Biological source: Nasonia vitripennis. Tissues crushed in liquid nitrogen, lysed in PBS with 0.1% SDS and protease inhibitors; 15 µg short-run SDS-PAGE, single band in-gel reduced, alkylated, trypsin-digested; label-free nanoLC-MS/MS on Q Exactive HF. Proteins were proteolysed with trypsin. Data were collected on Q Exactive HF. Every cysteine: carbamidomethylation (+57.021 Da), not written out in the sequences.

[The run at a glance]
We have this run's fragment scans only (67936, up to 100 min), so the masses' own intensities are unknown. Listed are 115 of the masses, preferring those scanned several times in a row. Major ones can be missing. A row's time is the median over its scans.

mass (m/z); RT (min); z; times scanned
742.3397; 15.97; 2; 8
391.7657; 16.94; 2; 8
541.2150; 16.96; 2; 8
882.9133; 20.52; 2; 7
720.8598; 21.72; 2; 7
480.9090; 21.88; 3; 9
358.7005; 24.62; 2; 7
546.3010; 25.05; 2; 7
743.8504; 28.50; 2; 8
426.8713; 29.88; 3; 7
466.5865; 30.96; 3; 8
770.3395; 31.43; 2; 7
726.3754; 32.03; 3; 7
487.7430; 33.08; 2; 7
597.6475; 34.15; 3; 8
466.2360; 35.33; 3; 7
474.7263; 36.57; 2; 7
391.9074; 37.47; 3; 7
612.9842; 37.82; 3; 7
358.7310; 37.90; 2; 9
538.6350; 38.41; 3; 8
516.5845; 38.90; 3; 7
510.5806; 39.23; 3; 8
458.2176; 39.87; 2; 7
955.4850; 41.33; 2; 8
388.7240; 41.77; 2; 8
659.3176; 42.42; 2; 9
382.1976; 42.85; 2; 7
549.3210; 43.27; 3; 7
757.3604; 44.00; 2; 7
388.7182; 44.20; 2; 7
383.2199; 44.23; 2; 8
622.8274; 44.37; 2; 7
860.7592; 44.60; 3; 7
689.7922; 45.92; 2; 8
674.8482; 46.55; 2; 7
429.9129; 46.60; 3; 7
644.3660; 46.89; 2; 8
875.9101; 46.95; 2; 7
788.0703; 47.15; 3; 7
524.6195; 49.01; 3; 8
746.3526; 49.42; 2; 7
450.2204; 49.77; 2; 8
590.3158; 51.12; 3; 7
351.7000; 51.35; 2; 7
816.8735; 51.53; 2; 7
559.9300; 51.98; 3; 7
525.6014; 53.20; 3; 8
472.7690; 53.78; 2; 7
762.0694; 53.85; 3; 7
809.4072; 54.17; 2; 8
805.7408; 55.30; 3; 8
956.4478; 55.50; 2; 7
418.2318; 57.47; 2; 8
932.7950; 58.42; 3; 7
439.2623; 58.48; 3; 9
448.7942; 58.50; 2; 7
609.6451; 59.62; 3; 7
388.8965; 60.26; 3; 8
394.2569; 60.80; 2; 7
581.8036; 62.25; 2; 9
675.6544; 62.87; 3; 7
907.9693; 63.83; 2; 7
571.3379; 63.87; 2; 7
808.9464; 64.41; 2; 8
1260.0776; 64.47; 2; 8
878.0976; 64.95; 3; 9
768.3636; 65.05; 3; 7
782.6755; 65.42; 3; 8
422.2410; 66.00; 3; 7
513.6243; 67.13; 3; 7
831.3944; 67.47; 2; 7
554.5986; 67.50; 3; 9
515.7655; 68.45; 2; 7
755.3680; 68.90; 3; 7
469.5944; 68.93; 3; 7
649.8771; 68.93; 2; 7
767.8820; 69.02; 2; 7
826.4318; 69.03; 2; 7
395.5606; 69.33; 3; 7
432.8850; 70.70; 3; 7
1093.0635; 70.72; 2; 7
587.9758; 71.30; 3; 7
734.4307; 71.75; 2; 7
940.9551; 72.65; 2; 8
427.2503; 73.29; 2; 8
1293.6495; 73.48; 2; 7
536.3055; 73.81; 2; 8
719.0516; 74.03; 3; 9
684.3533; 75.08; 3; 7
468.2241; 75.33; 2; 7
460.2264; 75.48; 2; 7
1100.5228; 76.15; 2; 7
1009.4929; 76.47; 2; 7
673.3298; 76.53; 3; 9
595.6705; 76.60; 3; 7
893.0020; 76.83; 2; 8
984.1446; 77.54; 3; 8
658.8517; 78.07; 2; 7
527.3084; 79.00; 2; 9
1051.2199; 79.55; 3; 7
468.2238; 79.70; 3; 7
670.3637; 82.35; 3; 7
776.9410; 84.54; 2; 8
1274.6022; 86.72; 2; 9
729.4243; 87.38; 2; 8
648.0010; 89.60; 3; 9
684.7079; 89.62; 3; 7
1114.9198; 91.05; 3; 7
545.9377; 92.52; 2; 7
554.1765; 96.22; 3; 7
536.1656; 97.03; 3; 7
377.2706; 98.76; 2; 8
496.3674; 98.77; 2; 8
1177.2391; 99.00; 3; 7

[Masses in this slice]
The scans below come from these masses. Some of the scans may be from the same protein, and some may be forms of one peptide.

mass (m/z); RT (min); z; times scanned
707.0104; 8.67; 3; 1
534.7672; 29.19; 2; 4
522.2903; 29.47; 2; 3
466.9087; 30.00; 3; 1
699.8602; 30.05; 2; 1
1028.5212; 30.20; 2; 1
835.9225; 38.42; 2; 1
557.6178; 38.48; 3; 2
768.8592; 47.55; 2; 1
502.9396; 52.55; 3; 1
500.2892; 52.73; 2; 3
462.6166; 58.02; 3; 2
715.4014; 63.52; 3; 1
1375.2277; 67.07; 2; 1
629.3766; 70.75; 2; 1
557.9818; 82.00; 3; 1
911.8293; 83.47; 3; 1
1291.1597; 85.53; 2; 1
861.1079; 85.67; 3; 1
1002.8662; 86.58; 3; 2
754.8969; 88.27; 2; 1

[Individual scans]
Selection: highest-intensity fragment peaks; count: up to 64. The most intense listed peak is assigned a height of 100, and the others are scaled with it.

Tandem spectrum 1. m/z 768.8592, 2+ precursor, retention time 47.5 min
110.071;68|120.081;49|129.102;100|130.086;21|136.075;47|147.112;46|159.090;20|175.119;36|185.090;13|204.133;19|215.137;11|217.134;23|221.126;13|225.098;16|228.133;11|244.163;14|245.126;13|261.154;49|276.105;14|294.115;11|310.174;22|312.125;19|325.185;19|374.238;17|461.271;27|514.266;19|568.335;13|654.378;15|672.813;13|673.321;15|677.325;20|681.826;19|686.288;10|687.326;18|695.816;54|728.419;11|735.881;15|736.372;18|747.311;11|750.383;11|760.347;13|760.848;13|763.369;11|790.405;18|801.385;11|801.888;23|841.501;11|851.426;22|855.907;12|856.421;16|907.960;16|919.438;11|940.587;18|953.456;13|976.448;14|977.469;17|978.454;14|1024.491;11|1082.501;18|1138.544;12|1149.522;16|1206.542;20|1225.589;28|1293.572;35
Possible peptides:
1. SSHSNAYLYGFYK 0.99
Identified fragments: 147.11 [y1], 310.17 [y2], 514.27 [y4], 677.33 [y5], 790.41 [y6], 1138.54 [y9], 1225.59 [y10], 681.83 [y11(2+)], 312.13 [b3], 747.31 [b7], 695.82 [b12(2+)], 129.10 [y1-H2O], 130.09 [y1-NH3], 672.81 [y11-H2O(2+)], 673.32 [y11-NH3(2+)], 294.12 [b3-H2O], 760.35 [p-NH3(2+)], 110.07 [imm H], 120.08 [imm F], 136.08 [imm Y], 760.85 [p-NH3(2+) isotope]
Likely co-fragmented peptide: FPSGGDENCISIGGK (2+, m/z 769.35): 204.13 [y2], 245.13 [b2], 261.15 [y3], 374.24 [y4], 461.27 [y5], 977.47 [y9], 1149.52 [y11], 1206.54 [y12], 1293.57 [y13]

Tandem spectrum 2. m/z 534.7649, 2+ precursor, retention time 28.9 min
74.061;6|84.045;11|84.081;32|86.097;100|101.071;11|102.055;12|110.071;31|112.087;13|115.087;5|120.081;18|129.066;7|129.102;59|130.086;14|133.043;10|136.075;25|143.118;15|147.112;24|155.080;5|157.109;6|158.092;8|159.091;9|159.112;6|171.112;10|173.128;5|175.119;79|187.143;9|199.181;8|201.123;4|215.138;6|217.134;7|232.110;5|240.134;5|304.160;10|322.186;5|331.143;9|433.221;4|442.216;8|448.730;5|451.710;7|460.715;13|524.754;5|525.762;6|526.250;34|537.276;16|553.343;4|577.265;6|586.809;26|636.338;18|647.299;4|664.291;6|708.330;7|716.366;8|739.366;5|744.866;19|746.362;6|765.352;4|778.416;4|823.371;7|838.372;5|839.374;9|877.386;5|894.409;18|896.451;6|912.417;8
Possible peptides:
1. RFEFQADR 0.99
Identified fragments: 175.12 [y1], 765.35 [y6], 912.42 [y7], 433.22 [b3], 894.41 [b7], 157.11 [y1-H2O], 158.09 [y1-NH3], 877.39 [b7-NH3], 525.76 [p-H2O(2+)], 526.25 [p-NH3(2+)], 84.05 [imm E-H2O], 101.07 [imm Q], 102.06 [imm E], 112.09 [imm R-NH3], 120.08 [imm F]

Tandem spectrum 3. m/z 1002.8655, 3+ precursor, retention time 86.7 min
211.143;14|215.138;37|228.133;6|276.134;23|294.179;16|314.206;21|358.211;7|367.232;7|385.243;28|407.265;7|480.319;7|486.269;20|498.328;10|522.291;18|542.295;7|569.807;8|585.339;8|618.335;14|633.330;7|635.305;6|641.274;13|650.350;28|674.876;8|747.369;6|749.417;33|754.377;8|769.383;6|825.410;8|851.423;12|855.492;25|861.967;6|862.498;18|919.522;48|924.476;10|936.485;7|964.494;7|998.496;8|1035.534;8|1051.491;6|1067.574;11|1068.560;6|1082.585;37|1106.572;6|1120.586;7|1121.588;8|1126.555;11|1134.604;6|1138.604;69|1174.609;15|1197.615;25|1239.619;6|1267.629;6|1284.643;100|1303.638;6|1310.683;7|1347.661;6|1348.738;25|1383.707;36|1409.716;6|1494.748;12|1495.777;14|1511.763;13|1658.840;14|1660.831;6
Possible peptides:
1. TIVAINKDPDAPIFQVSDYGLVQDLFK 0.99
Identified fragments: 294.18 [y2], 407.27 [y3], 522.29 [y4], 650.35 [y5], 749.42 [y6], 862.50 [y7], 919.52 [y8], 1082.59 [y9], 1197.62 [y10], 1284.64 [y11], 1383.71 [y12], 1511.76 [y13], 1658.84 [y14], 215.14 [b2], 314.21 [b3], 385.24 [b4], 498.33 [b5], 855.49 [b8], 1067.57 [b10], 1138.60 [b11], 569.81 [b11(2+)], 618.34 [b12(2+)], 1348.74 [b13], 674.88 [b13(2+)], 861.97 [b16(2+)], 633.33 [y5-NH3], 1267.63 [y11-NH3], 1494.75 [y13-NH3], 367.23 [b4-H2O], 480.32 [b5-H2O], 1120.59 [b11-H2O], 1121.59 [b11-NH3], 1035.53 [b19-H2O(2+)], 211.14 [PI internal], 228.13 [IN internal], 276.13 [FQ internal], 358.21 [PIF internal], 486.27 [PIFQ internal], 585.34 [PIFQV internal]

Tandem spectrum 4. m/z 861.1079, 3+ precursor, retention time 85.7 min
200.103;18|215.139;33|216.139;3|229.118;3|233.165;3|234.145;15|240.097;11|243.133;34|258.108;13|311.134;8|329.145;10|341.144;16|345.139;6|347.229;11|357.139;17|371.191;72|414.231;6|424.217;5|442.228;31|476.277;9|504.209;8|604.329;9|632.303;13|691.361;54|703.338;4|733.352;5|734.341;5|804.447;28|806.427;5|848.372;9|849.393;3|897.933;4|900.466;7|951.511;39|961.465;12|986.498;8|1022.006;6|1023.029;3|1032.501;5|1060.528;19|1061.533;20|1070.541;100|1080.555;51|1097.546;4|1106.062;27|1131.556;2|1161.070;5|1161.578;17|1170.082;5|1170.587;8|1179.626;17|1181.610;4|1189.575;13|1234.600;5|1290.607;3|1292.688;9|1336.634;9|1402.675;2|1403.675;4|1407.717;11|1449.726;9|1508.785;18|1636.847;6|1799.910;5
Possible peptides:
1. IEQAPAGDYKTDLVEFISQELSK 0.99
Identified fragments: 234.15 [y2], 347.23 [y3], 476.28 [y4], 604.33 [y5], 691.36 [y6], 804.45 [y7], 951.51 [y8], 1080.56 [y9], 1179.63 [y10], 1292.69 [y11], 1407.72 [y12], 1508.79 [y13], 1636.85 [y14], 1799.91 [y15], 900.47 [y15(2+)], 986.50 [y17(2+)], 1022.01 [y18(2+)], 1070.54 [y19(2+)], 1106.06 [y20(2+)], 1170.08 [y21(2+)], 1234.60 [y22(2+)], 243.13 [b2], 371.19 [b3], 442.23 [b4], 1402.68 [b13], 1061.53 [y19-H2O(2+)], 1097.55 [y20-NH3(2+)], 1161.07 [y21-H2O(2+)], 1161.58 [y21-NH3(2+)], 424.22 [b4-H2O], 215.14 [a2], 414.23 [a4], 200.10 [QA internal], 229.12 [DL internal], 240.10 [EQ-H2O internal], 258.11 [EQ internal], 311.13 [EQA-H2O internal], 329.15 [EQA internal], 341.14 [PAGD internal], 345.14 [SQE internal], 504.21 [PAGDY internal], 632.30 [PAGDYK internal], 1170.59 [y21(2+) isotope], 1403.68 [b13 isotope]

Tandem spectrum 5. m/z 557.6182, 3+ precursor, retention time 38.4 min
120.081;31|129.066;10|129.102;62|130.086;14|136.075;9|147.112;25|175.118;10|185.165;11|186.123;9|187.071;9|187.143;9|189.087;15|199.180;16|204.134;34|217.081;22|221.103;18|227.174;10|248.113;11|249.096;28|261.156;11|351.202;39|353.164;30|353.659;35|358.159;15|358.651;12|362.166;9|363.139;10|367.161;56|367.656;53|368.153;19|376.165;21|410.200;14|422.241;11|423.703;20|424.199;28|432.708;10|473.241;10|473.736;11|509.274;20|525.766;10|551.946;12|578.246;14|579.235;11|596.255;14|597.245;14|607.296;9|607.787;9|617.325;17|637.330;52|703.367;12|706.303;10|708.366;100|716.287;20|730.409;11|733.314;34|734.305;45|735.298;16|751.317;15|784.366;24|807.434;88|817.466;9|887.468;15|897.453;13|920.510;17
Possible peptides:
1. QHNFSHIVAGASAFGK 0.99
Identified fragments: 147.11 [y1], 204.13 [y2], 351.20 [y3], 422.24 [y4], 509.27 [y5], 637.33 [y7], 708.37 [y8], 807.43 [y9], 920.51 [y10], 703.37 [y14(2+)], 751.32 [b6], 376.17 [b6(2+)], 432.71 [b7(2+)], 129.10 [y1-H2O], 130.09 [y1-NH3], 186.12 [y2-H2O], 248.11 [b2-H2O], 249.10 [b2-NH3], 363.14 [b3-NH3], 596.26 [b5-H2O], 597.25 [b5-NH3], 733.31 [b6-H2O], 734.31 [b6-NH3], 367.16 [b6-H2O(2+)], 367.66 [b6-NH3(2+)], 423.70 [b7-H2O(2+)], 424.20 [b7-NH3(2+)], 473.24 [b8-H2O(2+)], 551.95 [p-NH3(3+)], 129.07 [AG internal], 120.08 [imm F]

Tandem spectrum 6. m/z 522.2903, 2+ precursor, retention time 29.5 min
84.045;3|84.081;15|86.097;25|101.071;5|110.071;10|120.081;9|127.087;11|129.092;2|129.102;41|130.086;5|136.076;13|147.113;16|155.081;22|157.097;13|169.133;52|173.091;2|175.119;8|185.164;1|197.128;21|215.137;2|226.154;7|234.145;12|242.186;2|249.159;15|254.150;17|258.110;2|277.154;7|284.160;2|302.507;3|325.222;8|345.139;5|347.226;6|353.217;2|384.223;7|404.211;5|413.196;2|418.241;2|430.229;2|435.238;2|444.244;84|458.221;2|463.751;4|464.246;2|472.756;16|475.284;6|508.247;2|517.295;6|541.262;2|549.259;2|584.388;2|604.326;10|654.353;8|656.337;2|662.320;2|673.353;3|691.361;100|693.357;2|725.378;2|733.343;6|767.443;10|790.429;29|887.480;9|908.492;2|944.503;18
Possible peptides:
1. VGPVSEQLSK 0.99
Identified fragments: 147.11 [y1], 234.15 [y2], 347.23 [y3], 475.28 [y4], 604.33 [y5], 691.36 [y6], 790.43 [y7], 887.48 [y8], 444.24 [y8(2+)], 944.50 [y9], 472.76 [y9(2+)], 157.10 [b2], 254.15 [b3], 353.22 [b4], 130.09 [y1-NH3], 673.35 [y6-H2O], 435.24 [y8-H2O(2+)], 463.75 [y9-H2O(2+)], 464.25 [y9-NH3(2+)], 129.10 [a2], 226.15 [a3], 325.22 [a4], 127.09 [GP-CO internal], 155.08 [GP internal], 169.13 [PV-CO internal], 197.13 [PV internal], 258.11 [EQ internal], 284.16 [PVS internal], 345.14 [SEQ internal], 458.22 [SEQL internal], 541.26 [PVSEQ internal], 84.05 [imm E-H2O], 84.08 [imm K-NH3], 86.10 [imm L/I], 101.07 [imm Q]

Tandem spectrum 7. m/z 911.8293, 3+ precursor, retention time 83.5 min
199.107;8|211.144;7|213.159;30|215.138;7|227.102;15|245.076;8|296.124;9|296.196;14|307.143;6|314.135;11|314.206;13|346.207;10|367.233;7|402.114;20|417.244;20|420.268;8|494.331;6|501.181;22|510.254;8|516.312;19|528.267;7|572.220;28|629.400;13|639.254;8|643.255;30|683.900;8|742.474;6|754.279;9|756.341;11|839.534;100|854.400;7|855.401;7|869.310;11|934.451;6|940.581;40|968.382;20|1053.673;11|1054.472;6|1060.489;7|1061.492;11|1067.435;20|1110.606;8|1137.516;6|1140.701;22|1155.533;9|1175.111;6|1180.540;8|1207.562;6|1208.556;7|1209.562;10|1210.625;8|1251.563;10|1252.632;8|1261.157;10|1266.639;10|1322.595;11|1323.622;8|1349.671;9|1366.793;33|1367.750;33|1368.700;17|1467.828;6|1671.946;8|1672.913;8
Possible peptides:
1. VLTAESDAFKGFTPESLTPLIVAAQK 0.99
Identified fragments: 346.21 [y3], 417.24 [y4], 516.31 [y5], 629.40 [y6], 742.47 [y7], 839.53 [y8], 420.27 [y8(2+)], 940.58 [y9], 1053.67 [y10], 1140.70 [y11], 1366.79 [y13], 683.90 [y13(2+)], 1467.83 [y14], 1671.95 [y16], 1110.61 [y21(2+)], 1175.11 [y22(2+)], 1210.63 [y23(2+)], 1261.16 [y24(2+)], 213.16 [b2], 314.21 [b3], 934.45 [b9], 1266.64 [b12], 1252.63 [y24-NH3(2+)], 296.20 [b3-H2O], 367.23 [b4-H2O], 1349.67 [b13-H2O], 199.11 [TP internal], 211.14 [PL internal], 215.14 [LT internal], 227.10 [PE internal], 296.12 [PES-H2O internal], 314.14 [PES internal], 494.33 [PLIVA internal], 528.27 [PESLT internal]

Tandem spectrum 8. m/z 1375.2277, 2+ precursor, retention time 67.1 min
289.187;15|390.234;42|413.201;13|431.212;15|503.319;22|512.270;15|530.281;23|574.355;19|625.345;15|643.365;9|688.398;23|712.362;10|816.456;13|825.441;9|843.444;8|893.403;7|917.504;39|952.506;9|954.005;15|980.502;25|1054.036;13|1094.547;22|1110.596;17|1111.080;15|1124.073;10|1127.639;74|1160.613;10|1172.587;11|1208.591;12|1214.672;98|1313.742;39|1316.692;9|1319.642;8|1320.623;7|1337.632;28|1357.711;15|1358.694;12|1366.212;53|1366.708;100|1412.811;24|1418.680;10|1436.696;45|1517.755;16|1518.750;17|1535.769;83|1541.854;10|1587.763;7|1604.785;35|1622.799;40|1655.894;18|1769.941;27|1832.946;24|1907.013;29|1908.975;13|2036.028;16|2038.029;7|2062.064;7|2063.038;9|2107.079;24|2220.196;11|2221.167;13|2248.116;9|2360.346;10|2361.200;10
Possible peptides:
1. ESTLVIAEHNNEVVSPITQNALTAAK 0.99
Identified fragments: 289.19 [y3], 390.23 [y4], 503.32 [y5], 574.36 [y6], 688.40 [y7], 816.46 [y8], 917.50 [y9], 1127.64 [y11], 1214.67 [y12], 1313.74 [y13], 1412.81 [y14], 1541.85 [y15], 1655.89 [y16], 1769.94 [y17], 1907.01 [y18], 954.01 [y18(2+)], 2036.03 [y19], 2107.08 [y20], 1054.04 [y20(2+)], 431.21 [b4], 530.28 [b5], 643.37 [b6], 843.44 [b8], 980.50 [b9], 1094.55 [b10], 1208.59 [b11], 1337.63 [b12], 1436.70 [b13], 1535.77 [b14], 1622.80 [b15], 1832.95 [b17], 1124.07 [b21(2+)], 413.20 [b4-H2O], 512.27 [b5-H2O], 825.44 [b8-H2O], 1418.68 [b13-H2O], 1517.76 [b14-H2O], 1518.75 [b14-NH3], 1604.79 [b15-H2O], 952.51 [a9], 1366.21 [p-H2O(2+)], 1366.71 [p-NH3(2+)]

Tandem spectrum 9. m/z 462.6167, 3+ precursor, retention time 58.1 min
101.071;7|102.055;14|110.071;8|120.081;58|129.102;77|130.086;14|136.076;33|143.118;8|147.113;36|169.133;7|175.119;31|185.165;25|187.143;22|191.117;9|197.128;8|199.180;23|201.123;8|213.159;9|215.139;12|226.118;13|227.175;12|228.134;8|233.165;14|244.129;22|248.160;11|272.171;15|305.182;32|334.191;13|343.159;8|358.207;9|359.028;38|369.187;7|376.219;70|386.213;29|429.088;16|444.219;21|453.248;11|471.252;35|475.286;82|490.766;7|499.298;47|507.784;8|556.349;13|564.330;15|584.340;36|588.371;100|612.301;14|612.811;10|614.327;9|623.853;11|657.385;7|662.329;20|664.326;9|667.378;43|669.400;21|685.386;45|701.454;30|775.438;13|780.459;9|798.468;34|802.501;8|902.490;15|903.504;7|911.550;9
Possible peptides:
1. KLGGDITILVAGTK 0.99
Identified fragments: 147.11 [y1], 248.16 [y2], 305.18 [y3], 376.22 [y4], 475.29 [y5], 588.37 [y6], 701.45 [y7], 802.50 [y8], 471.25 [b5], 584.34 [b6], 685.39 [b7], 798.47 [b8], 911.55 [b9], 129.10 [y1-H2O], 130.09 [y1-NH3], 358.21 [y4-H2O], 453.25 [b5-H2O], 667.38 [b7-H2O], 334.19 [b7-H2O(2+)], 780.46 [b8-H2O], 185.17 [LV-CO internal], 187.14 [IT-CO internal], 197.13 [IT-H2O internal], 199.18 [IL-CO internal], 213.16 [LV internal], 215.14 [IT internal], 227.18 [IL internal], 228.13 [LGG internal], 343.16 [LGGD internal]
Likely co-fragmented peptide: KILFSEGLINPR (3+, m/z 462.94): 175.12 [y1], 272.17 [y2], 386.21 [y3], 499.30 [y4], 669.40 [y6], 775.44 [b7]

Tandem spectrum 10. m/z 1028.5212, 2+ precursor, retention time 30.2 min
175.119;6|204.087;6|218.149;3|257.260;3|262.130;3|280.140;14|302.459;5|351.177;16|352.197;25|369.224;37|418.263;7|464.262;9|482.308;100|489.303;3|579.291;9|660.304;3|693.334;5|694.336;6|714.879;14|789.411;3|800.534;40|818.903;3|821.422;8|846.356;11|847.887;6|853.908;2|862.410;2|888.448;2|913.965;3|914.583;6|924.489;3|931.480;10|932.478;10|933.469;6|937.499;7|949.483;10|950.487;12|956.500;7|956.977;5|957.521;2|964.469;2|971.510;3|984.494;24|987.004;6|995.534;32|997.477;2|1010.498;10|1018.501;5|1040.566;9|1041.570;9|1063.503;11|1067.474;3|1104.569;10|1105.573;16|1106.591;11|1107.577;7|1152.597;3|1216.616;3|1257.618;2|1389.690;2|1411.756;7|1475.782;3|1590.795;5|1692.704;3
Possible peptides: not identified
Part of the spectrum fits: AAHALDNKQPNGSM[+15.9949]LASIAK (2+, m/z 1027.03): 218.15 [y2], 280.14 [b3], 351.18 [b4], 418.26 [y4], 464.26 [b5], 489.30 [y5], 579.29 [b6], 693.33 [b7], 821.42 [b8], 949.48 [b9], 1104.57 [y11]

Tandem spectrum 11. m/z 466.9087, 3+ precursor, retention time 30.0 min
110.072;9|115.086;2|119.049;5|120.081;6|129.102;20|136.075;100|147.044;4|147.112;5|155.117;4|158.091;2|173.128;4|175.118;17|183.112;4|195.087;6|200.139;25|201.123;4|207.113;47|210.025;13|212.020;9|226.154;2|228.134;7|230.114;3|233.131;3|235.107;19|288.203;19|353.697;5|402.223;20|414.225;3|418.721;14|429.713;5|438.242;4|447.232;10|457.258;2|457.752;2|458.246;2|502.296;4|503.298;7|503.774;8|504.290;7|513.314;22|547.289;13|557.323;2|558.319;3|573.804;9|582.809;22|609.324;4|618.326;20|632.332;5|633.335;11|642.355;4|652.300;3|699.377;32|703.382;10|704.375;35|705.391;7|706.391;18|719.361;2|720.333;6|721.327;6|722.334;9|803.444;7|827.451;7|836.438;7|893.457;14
Possible peptides:
1. YAASLGHGEPLQR 0.99
Identified fragments: 175.12 [y1], 513.31 [y4], 642.36 [y5], 699.38 [y6], 836.44 [y7], 418.72 [y7(2+)], 893.46 [y8], 447.23 [y8(2+)], 503.77 [y9(2+)], 547.29 [y10(2+)], 582.81 [y11(2+)], 618.33 [y12(2+)], 235.11 [b2], 158.09 [y1-NH3], 573.80 [y11-H2O(2+)], 609.32 [y12-H2O(2+)], 207.11 [a2], 173.13 [SL-CO internal], 183.11 [SL-H2O internal], 195.09 [GH internal], 201.12 [SL internal], 230.11 [AAS internal], 110.07 [imm H], 136.08 [imm Y]

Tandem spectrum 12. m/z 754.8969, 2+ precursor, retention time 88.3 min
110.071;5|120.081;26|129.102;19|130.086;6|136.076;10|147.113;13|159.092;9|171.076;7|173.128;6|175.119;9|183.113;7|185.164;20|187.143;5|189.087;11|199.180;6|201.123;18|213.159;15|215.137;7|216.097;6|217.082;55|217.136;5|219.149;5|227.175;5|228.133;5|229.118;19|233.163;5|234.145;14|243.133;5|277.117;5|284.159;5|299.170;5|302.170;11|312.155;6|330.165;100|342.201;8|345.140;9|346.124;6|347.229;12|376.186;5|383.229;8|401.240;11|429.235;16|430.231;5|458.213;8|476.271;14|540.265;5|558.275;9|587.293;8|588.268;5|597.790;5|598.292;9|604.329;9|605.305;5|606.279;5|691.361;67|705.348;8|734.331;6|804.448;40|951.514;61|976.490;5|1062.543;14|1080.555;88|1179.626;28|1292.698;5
Relative to scan 4, the neutral mass is about 1072.52 Da lighter. Recurring here: that scan's y4, y5, y6, y7, y8, y9, y10 and y11.
Possible peptides:
1. TDLVEFISQELSK 0.99
Identified fragments: 147.11 [y1], 234.15 [y2], 347.23 [y3], 476.27 [y4], 604.33 [y5], 691.36 [y6], 804.45 [y7], 951.51 [y8], 1080.56 [y9], 1179.63 [y10], 1292.70 [y11], 217.08 [b2], 330.17 [b3], 429.24 [b4], 558.28 [b5], 705.35 [b6], 129.10 [y1-H2O], 130.09 [y1-NH3], 1062.54 [y9-H2O], 312.16 [b3-H2O], 540.27 [b5-H2O], 189.09 [a2], 302.17 [a3], 401.24 [a4], 173.13 [IS-CO internal], 183.11 [IS-H2O internal], 185.16 [LV-CO internal], 201.12 [IS internal], 213.16 [LV internal], 215.14 [EL-CO internal], 216.10 [SQ internal], 229.12 [DL internal], 243.13 [EL internal], 277.12 [EF internal], 342.20 [LVE internal], 345.14 [SQE internal], 376.19 [VEF internal], 120.08 [imm F]

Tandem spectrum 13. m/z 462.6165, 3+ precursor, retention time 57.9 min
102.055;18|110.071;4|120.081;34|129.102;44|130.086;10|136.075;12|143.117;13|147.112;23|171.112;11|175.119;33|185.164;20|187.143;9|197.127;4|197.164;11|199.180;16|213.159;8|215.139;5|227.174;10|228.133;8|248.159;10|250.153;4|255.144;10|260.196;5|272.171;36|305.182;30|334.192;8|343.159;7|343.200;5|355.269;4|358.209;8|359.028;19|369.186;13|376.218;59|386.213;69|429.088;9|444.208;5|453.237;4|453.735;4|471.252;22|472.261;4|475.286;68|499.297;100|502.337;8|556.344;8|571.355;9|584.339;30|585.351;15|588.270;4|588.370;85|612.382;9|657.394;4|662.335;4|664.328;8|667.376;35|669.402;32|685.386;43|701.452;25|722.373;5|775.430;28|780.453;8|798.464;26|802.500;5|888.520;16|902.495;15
Same precursor as scan 9 and at about the same time. Recurring here: that scan's y1, y2, y3, y4, y5, y6, y7 and y8.
Possible peptides:
1. KLGGDITILVAGTK 0.99
Identified fragments: 147.11 [y1], 248.16 [y2], 305.18 [y3], 376.22 [y4], 475.29 [y5], 588.37 [y6], 701.45 [y7], 802.50 [y8], 471.25 [b5], 584.34 [b6], 685.39 [b7], 343.20 [b7(2+)], 798.46 [b8], 129.10 [y1-H2O], 130.09 [y1-NH3], 358.21 [y4-H2O], 667.38 [b7-H2O], 334.19 [b7-H2O(2+)], 780.45 [b8-H2O], 556.34 [a6], 657.39 [a7], 143.12 [LG-CO internal], 171.11 [LG internal], 185.16 [LV-CO internal], 187.14 [IT-CO internal], 197.13 [IT-H2O internal], 199.18 [IL-CO internal], 213.16 [LV internal], 215.14 [IT internal], 227.17 [IL internal], 228.13 [LGG internal], 343.16 [LGGD internal]
Likely co-fragmented peptide: KILFSEGLINPR (3+, m/z 462.94): 175.12 [y1], 272.17 [y2], 355.27 [b3], 386.21 [y3], 499.30 [y4], 502.34 [b4], 612.38 [y5], 669.40 [y6], 775.43 [b7], 888.52 [b8]

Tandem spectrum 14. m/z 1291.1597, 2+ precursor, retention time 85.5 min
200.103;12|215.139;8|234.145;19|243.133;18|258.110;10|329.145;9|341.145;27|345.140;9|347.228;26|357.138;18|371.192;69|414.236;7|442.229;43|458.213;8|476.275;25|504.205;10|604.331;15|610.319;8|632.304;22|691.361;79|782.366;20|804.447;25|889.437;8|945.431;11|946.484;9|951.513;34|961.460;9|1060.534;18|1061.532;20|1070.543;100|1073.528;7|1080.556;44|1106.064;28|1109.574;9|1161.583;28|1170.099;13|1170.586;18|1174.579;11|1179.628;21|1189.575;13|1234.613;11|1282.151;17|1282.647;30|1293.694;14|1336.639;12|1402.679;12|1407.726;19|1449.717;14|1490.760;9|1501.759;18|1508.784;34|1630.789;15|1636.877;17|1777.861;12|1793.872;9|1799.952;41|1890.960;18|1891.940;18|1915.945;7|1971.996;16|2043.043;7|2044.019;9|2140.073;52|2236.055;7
The same neutral mass as scan 4, in a different charge state and at about the same time. Shared peaks include scan 4's y10, y12, y13, y14, y19(2+), y20(2+), y21(2+) and y22(2+).
Possible peptides:
1. IEQAPAGDYKTDLVEFISQELSK 0.99
Identified fragments: 234.15 [y2], 347.23 [y3], 476.28 [y4], 604.33 [y5], 691.36 [y6], 804.45 [y7], 951.51 [y8], 1080.56 [y9], 1179.63 [y10], 1407.73 [y12], 1508.78 [y13], 1636.88 [y14], 1799.95 [y15], 1972.00 [y17], 2043.04 [y18], 2140.07 [y19], 1070.54 [y19(2+)], 1106.06 [y20(2+)], 1170.10 [y21(2+)], 1234.61 [y22(2+)], 243.13 [b2], 371.19 [b3], 442.23 [b4], 610.32 [b6], 782.37 [b8], 945.43 [b9], 1073.53 [b10], 1174.58 [b11], 1402.68 [b13], 1501.76 [b14], 1630.79 [b15], 1777.86 [b16], 889.44 [b16(2+)], 1890.96 [b17], 1490.76 [y13-H2O], 1061.53 [y19-H2O(2+)], 1161.58 [y21-NH3(2+)], 215.14 [a2], 414.24 [a4], 1282.15 [p-H2O(2+)], 1282.65 [p-NH3(2+)], 200.10 [QA internal], 258.11 [EQ internal], 329.15 [EQA internal], 341.15 [PAGD internal], 345.14 [SQE internal], 504.21 [PAGDY internal], 632.30 [PAGDYK internal]

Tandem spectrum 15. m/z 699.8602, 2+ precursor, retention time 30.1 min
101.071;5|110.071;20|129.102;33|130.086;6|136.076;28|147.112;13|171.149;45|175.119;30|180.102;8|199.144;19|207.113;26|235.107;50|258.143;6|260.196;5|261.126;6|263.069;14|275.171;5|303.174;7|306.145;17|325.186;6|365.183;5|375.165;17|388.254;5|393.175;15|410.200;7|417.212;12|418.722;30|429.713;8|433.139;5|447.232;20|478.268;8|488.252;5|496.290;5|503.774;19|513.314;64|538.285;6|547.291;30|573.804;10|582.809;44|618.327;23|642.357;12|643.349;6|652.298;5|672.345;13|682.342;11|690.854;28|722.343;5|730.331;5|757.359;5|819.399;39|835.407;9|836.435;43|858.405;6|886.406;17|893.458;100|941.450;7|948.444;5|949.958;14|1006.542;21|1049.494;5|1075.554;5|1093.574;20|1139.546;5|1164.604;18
Same neutral mass as scan 11, at another charge and at about the same time. The peaks in common include scan 11's y7, y7(2+), y8, y8(2+), y9(2+), y10(2+), y11(2+) and y12(2+).
Possible peptides:
1. YAASLGHGEPLQR 0.99
Identified fragments: 175.12 [y1], 303.17 [y2], 513.31 [y4], 642.36 [y5], 836.44 [y7], 418.72 [y7(2+)], 893.46 [y8], 447.23 [y8(2+)], 1006.54 [y9], 503.77 [y9(2+)], 1093.57 [y10], 547.29 [y10(2+)], 1164.60 [y11], 582.81 [y11(2+)], 618.33 [y12(2+)], 235.11 [b2], 306.15 [b3], 393.18 [b4], 757.36 [b8], 886.41 [b9], 496.29 [y4-NH3], 1075.55 [y10-H2O], 538.29 [y10-H2O(2+)], 573.80 [y11-H2O(2+)], 375.17 [b4-H2O], 488.25 [b5-H2O], 207.11 [a2], 365.18 [a4], 858.41 [a9], 690.85 [p-H2O(2+)], 258.14 [SLG internal], 101.07 [imm Q], 110.07 [imm H], 136.08 [imm Y]

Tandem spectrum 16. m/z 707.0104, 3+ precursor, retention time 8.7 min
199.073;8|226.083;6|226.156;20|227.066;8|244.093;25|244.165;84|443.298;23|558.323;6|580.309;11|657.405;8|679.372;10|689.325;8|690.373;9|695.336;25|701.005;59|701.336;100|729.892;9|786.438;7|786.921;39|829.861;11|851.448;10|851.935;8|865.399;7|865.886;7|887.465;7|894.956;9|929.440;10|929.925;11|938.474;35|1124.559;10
Possible peptides:
1. QDSSENTGEEKKEVDAKPK 0.99
Identified fragments: 244.17 [y2], 443.30 [y4], 558.32 [y5], 657.41 [y6], 786.44 [y7], 679.37 [y12(2+)], 729.89 [y13(2+)], 786.92 [y14(2+)], 851.45 [y15(2+)], 894.96 [y16(2+)], 938.47 [y17(2+)], 244.09 [b2], 226.16 [y2-H2O], 226.08 [b2-H2O], 227.07 [b2-NH3], 829.86 [b15-H2O(2+)], 865.89 [b16-NH3(2+)], 929.44 [b17-H2O(2+)], 929.93 [b17-NH3(2+)], 701.01 [p-H2O(3+)], 701.34 [p-NH3(3+)]

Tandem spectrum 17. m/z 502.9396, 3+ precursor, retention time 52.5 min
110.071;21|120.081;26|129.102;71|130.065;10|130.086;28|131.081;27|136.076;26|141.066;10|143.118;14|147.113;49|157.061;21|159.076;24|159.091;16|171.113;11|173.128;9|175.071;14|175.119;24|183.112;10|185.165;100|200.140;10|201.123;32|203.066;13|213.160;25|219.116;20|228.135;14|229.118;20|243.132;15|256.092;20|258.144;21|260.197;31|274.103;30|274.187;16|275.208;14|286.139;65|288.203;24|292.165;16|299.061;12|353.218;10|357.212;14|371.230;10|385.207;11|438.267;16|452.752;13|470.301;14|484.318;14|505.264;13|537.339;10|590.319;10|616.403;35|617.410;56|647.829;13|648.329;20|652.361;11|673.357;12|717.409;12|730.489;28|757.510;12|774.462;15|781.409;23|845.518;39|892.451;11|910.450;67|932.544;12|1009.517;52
Possible peptides:
1. VLDGLVEEDVYKK 0.99
Identified fragments: 147.11 [y1], 275.21 [y2], 438.27 [y3], 537.34 [y4], 652.36 [y5], 781.41 [y6], 910.45 [y7], 1009.52 [y8], 505.26 [y8(2+)], 590.32 [y10(2+)], 647.83 [y11(2+)], 213.16 [b2], 385.21 [b4], 129.10 [y1-H2O], 130.09 [y1-NH3], 185.17 [a2], 357.21 [a4], 286.14 [LDG internal], 136.08 [imm Y], 648.33 [y11(2+) isotope]

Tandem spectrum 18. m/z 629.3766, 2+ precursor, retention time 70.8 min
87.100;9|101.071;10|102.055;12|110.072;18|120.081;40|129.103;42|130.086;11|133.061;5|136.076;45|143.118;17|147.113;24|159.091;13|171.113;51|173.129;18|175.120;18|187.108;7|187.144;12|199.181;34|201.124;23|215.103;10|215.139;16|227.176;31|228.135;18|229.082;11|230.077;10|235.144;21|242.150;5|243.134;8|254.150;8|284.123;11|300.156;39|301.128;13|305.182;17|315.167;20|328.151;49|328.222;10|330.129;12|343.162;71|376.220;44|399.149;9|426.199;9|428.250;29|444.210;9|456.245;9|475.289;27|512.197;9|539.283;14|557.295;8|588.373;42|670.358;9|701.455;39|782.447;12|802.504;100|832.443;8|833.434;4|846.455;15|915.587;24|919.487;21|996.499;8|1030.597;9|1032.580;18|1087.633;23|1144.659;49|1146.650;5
Against scan 13, the neutral mass is about 128.09 Da lighter. Recurring here: that scan's y1, y3, y4, y5, y6, y7 and y8. Moved by the same mass: that scan's b5 to 343.16 (b4 here), b6 to 456.25 (b5 here), b7 to 557.30 (b6 here).
Possible peptides:
1. LGGDITILVAGTK 0.99
Identified fragments: 147.11 [y1], 305.18 [y3], 376.22 [y4], 475.29 [y5], 588.37 [y6], 701.46 [y7], 802.50 [y8], 915.59 [y9], 1087.63 [y11], 1144.66 [y12], 171.11 [b2], 228.14 [b3], 343.16 [b4], 456.25 [b5], 557.30 [b6], 129.10 [y1-H2O], 130.09 [y1-NH3], 539.28 [b6-H2O], 143.12 [a2], 315.17 [a4], 428.25 [a5], 187.14 [IT-CO internal], 199.18 [IL-CO internal], 215.14 [IT internal], 227.18 [IL internal], 230.08 [GGD internal], 328.22 [ITI internal]

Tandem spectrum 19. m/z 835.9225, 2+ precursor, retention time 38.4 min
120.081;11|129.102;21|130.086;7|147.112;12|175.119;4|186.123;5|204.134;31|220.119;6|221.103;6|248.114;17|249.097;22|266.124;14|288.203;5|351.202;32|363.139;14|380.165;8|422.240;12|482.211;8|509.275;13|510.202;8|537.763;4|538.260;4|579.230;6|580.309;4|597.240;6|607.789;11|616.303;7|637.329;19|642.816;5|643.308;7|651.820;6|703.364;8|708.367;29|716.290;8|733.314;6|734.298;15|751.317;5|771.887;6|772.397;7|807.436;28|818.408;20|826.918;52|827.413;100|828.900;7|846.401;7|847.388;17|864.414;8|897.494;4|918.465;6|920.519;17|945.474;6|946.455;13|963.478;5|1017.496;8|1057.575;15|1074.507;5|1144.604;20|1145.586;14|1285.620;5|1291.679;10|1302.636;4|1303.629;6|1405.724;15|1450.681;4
Same neutral mass as scan 5, at another charge and at about the same time. The peaks in common include that scan's y3, y4, y5, y7, y8, y9, y10 and y14(2+).
Possible peptides:
1. QHNFSHIVAGASAFGK 0.99
Identified fragments: 147.11 [y1], 204.13 [y2], 351.20 [y3], 422.24 [y4], 509.28 [y5], 580.31 [y6], 637.33 [y7], 708.37 [y8], 807.44 [y9], 920.52 [y10], 1057.58 [y11], 1144.60 [y12], 1291.68 [y13], 1405.72 [y14], 703.36 [y14(2+)], 771.89 [y15(2+)], 266.12 [b2], 380.17 [b3], 864.41 [b7], 963.48 [b8], 129.10 [y1-H2O], 130.09 [y1-NH3], 186.12 [y2-H2O], 248.11 [b2-H2O], 249.10 [b2-NH3], 363.14 [b3-NH3], 597.24 [b5-NH3], 733.31 [b6-H2O], 734.30 [b6-NH3], 846.40 [b7-H2O], 847.39 [b7-NH3], 945.47 [b8-H2O], 946.46 [b8-NH3], 1017.50 [b9-NH3], 1074.51 [b10-NH3], 537.76 [b10-NH3(2+)], 616.30 [b12-H2O(2+)], 1302.64 [b13-H2O], 651.82 [b13-H2O(2+)], 1450.68 [b14-NH3], 826.92 [p-H2O(2+)], 827.41 [p-NH3(2+)], 120.08 [imm F], 538.26 [b10-NH3(2+) isotope], 1303.63 [b13-H2O isotope]

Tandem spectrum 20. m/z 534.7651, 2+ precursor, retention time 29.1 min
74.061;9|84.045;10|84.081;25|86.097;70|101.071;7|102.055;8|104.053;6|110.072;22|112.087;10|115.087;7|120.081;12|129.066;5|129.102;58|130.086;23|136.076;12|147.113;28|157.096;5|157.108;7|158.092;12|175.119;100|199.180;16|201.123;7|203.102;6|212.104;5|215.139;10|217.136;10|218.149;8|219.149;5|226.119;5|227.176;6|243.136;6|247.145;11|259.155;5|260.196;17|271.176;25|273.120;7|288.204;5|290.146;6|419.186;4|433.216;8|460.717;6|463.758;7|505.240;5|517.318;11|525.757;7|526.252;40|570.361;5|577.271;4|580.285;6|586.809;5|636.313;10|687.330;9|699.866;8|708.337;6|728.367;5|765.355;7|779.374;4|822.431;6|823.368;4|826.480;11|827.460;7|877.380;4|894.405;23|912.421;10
The same precursor as scan 2 and at about the same time. Shared peaks include scan 2's b3, b7, y1, y6 and y7.
Possible peptides:
1. RFEFQADR 0.99
Identified fragments: 175.12 [y1], 290.15 [y2], 636.31 [y5], 765.36 [y6], 912.42 [y7], 433.22 [b3], 580.29 [b4], 708.34 [b5], 779.37 [b6], 894.41 [b7], 157.11 [y1-H2O], 158.09 [y1-NH3], 273.12 [y2-NH3], 877.38 [b7-NH3], 525.76 [p-H2O(2+)], 526.25 [p-NH3(2+)], 84.05 [imm E-H2O], 101.07 [imm Q], 102.06 [imm E], 112.09 [imm R-NH3], 120.08 [imm F]

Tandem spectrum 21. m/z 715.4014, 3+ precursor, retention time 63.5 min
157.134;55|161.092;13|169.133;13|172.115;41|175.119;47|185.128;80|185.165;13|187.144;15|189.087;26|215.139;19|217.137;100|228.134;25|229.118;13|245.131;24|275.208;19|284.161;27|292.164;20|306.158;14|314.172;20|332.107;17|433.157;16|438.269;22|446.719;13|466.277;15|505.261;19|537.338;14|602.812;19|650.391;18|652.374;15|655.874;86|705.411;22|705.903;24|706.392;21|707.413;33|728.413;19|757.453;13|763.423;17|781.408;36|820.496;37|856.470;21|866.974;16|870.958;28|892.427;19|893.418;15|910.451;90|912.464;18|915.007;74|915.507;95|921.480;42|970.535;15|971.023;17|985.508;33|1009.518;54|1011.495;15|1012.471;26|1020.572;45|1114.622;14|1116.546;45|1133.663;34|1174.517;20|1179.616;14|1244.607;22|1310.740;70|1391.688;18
Possible peptides:
1. LAEPPKVLDGLVEEDVYKK selected as M+2 0.99
Identified fragments: 275.21 [y2], 438.27 [y3], 537.34 [y4], 652.37 [y5], 781.41 [y6], 910.45 [y7], 1009.52 [y8], 505.26 [y8(2+)], 1179.62 [y10], 915.01 [y16(2+)], 185.13 [b2], 314.17 [b3], 1020.57 [b10], 1133.66 [b11], 893.42 [y7-NH3], 446.72 [y7-H2O(2+)], 971.02 [y17-NH3(2+)], 157.13 [a2], 650.39 [PPKVLD internal], 915.51 [y16(2+) isotope]

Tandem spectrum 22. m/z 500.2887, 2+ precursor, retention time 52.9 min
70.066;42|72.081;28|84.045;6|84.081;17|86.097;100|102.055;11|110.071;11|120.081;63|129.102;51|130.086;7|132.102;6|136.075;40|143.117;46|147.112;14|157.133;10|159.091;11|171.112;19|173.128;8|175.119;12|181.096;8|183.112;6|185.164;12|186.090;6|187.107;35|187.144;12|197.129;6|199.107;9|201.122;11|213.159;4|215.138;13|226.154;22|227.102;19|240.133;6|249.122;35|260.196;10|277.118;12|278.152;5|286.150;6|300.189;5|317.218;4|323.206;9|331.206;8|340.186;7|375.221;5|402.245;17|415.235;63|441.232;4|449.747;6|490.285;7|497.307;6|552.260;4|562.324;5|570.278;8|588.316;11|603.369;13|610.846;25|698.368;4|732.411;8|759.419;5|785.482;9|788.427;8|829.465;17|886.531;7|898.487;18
Possible peptides:
1. AVPELTEKL 0.99
Identified fragments: 132.10 [y1], 260.20 [y2], 490.29 [y4], 603.37 [y5], 732.41 [y6], 829.47 [y7], 415.24 [y7(2+)], 171.11 [b2], 143.12 [a2], 340.19 [PEL internal], 441.23 [PELT internal], 570.28 [PELTE internal], 698.37 [PELTEK internal], 70.07 [imm P], 72.08 [imm V], 84.05 [imm E-H2O], 84.08 [imm K-NH3], 86.10 [imm L/I], 102.06 [imm E]

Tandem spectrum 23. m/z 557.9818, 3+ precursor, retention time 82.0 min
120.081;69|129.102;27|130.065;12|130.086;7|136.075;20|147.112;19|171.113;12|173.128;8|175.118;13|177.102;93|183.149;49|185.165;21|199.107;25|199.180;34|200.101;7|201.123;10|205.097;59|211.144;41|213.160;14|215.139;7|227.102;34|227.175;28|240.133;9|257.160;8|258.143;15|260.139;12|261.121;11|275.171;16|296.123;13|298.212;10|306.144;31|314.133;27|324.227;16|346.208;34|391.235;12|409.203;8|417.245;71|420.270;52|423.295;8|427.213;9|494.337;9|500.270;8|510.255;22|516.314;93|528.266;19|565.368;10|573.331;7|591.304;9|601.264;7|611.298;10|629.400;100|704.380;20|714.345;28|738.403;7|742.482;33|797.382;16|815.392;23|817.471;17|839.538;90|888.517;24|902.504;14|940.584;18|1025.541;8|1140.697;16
Against scan 7, the neutral mass is about 1061.54 Da lighter. Shared peaks include scan 7's y4, y5, y6, y7, y8, y8(2+), y9 and y11. Moved by the same mass: that scan's b12 to 205.10 (b2 here).
Possible peptides:
1. GFTPESLTPLIVAAQK 0.99
Identified fragments: 147.11 [y1], 275.17 [y2], 346.21 [y3], 417.25 [y4], 516.31 [y5], 629.40 [y6], 742.48 [y7], 839.54 [y8], 420.27 [y8(2+)], 940.58 [y9], 1140.70 [y11], 205.10 [b2], 306.14 [b3], 129.10 [y1-H2O], 130.09 [y1-NH3], 257.16 [y2-H2O], 258.14 [y2-NH3], 601.26 [b6-H2O], 714.35 [b7-H2O], 815.39 [b8-H2O], 177.10 [a2], 171.11 [VA internal], 173.13 [SL-CO internal], 183.15 [PL-CO internal], 185.17 [IV-CO internal], 199.11 [TP internal], 199.18 [LI-CO internal], 200.10 [AQ internal], 201.12 [SL internal], 211.14 [PL internal], 213.16 [IV internal], 215.14 [LT internal], 227.10 [PE internal], 227.18 [LI internal], 296.12 [PES-H2O internal], 314.13 [PES internal], 324.23 [PLI internal], 423.30 [PLIV internal], 494.34 [PLIVA internal], 528.27 [PESLT internal], 565.37 [PLIVAA internal], 120.08 [imm F]

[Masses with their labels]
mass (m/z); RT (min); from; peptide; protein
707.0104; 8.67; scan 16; QDSSENTGEEKKEVDAKPK; CAAX prenyl protease (A0A7M7QMY4)
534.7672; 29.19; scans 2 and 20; RFEFQADR; CAAX prenyl protease (A0A7M7QMY4)
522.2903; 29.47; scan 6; VGPVSEQLSK; Electron transfer flavoprotein subunit alpha (A0A7M7ISG8)
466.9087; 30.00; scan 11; YAASLGHGEPLQR; CAAX prenyl protease (A0A7M7QMY4)
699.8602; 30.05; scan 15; YAASLGHGEPLQR; CAAX prenyl protease (A0A7M7QMY4)
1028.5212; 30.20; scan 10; unassigned; -
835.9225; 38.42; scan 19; QHNFSHIVAGASAFGK; Electron transfer flavoprotein subunit alpha (A0A7M7ISG8)
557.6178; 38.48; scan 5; QHNFSHIVAGASAFGK; Electron transfer flavoprotein subunit alpha (A0A7M7ISG8)
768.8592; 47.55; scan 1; SSHSNAYLYGFYK; CAAX prenyl protease (A0A7M7QMY4)
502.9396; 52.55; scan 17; VLDGLVEEDVYKK; CAAX prenyl protease (A0A7M7QMY4)
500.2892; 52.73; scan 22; AVPELTEKL; Electron transfer flavoprotein subunit alpha (A0A7M7ISG8)
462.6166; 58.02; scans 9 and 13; KLGGDITILVAGTK; Electron transfer flavoprotein subunit alpha (A0A7M7ISG8)
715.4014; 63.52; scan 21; LAEPPKVLDGLVEEDVYKK selected as M+2; CAAX prenyl protease (A0A7M7QMY4)
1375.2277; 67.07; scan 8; ESTLVIAEHNNEVVSPITQNALTAAK; Electron transfer flavoprotein subunit alpha (A0A7M7ISG8)
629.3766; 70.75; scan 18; LGGDITILVAGTK; Electron transfer flavoprotein subunit alpha (A0A7M7ISG8)
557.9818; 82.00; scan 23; GFTPESLTPLIVAAQK; Electron transfer flavoprotein subunit alpha (A0A7M7ISG8)
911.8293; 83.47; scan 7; VLTAESDAFKGFTPESLTPLIVAAQK; Electron transfer flavoprotein subunit alpha (A0A7M7ISG8)
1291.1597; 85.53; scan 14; IEQAPAGDYKTDLVEFISQELSK; Electron transfer flavoprotein subunit alpha (A0A7M7ISG8)
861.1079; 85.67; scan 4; IEQAPAGDYKTDLVEFISQELSK; Electron transfer flavoprotein subunit alpha (A0A7M7ISG8)
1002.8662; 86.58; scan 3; TIVAINKDPDAPIFQVSDYGLVQDLFK; Electron transfer flavoprotein subunit alpha (A0A7M7ISG8)
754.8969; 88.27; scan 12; TDLVEFISQELSK; Electron transfer flavoprotein subunit alpha (A0A7M7ISG8)

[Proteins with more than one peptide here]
- Scans 1, 2, 11, 15, 16, 17, 20 and 21: 6 peptides of CAAX prenyl protease (A0A7M7QMY4). These scans cover residues 58-76, 272-284, 314-332 and 426-446 of its 486 residues.
- Scans 3, 4, 5, 6, 7, 8, 9, 12, 13, 14, 18, 19, 22 and 23: 11 peptides of Electron transfer flavoprotein subunit alpha (A0A7M7ISG8). These scans cover residues 23-72, 79-120, 188-210 and 299-334 of its 334 residues.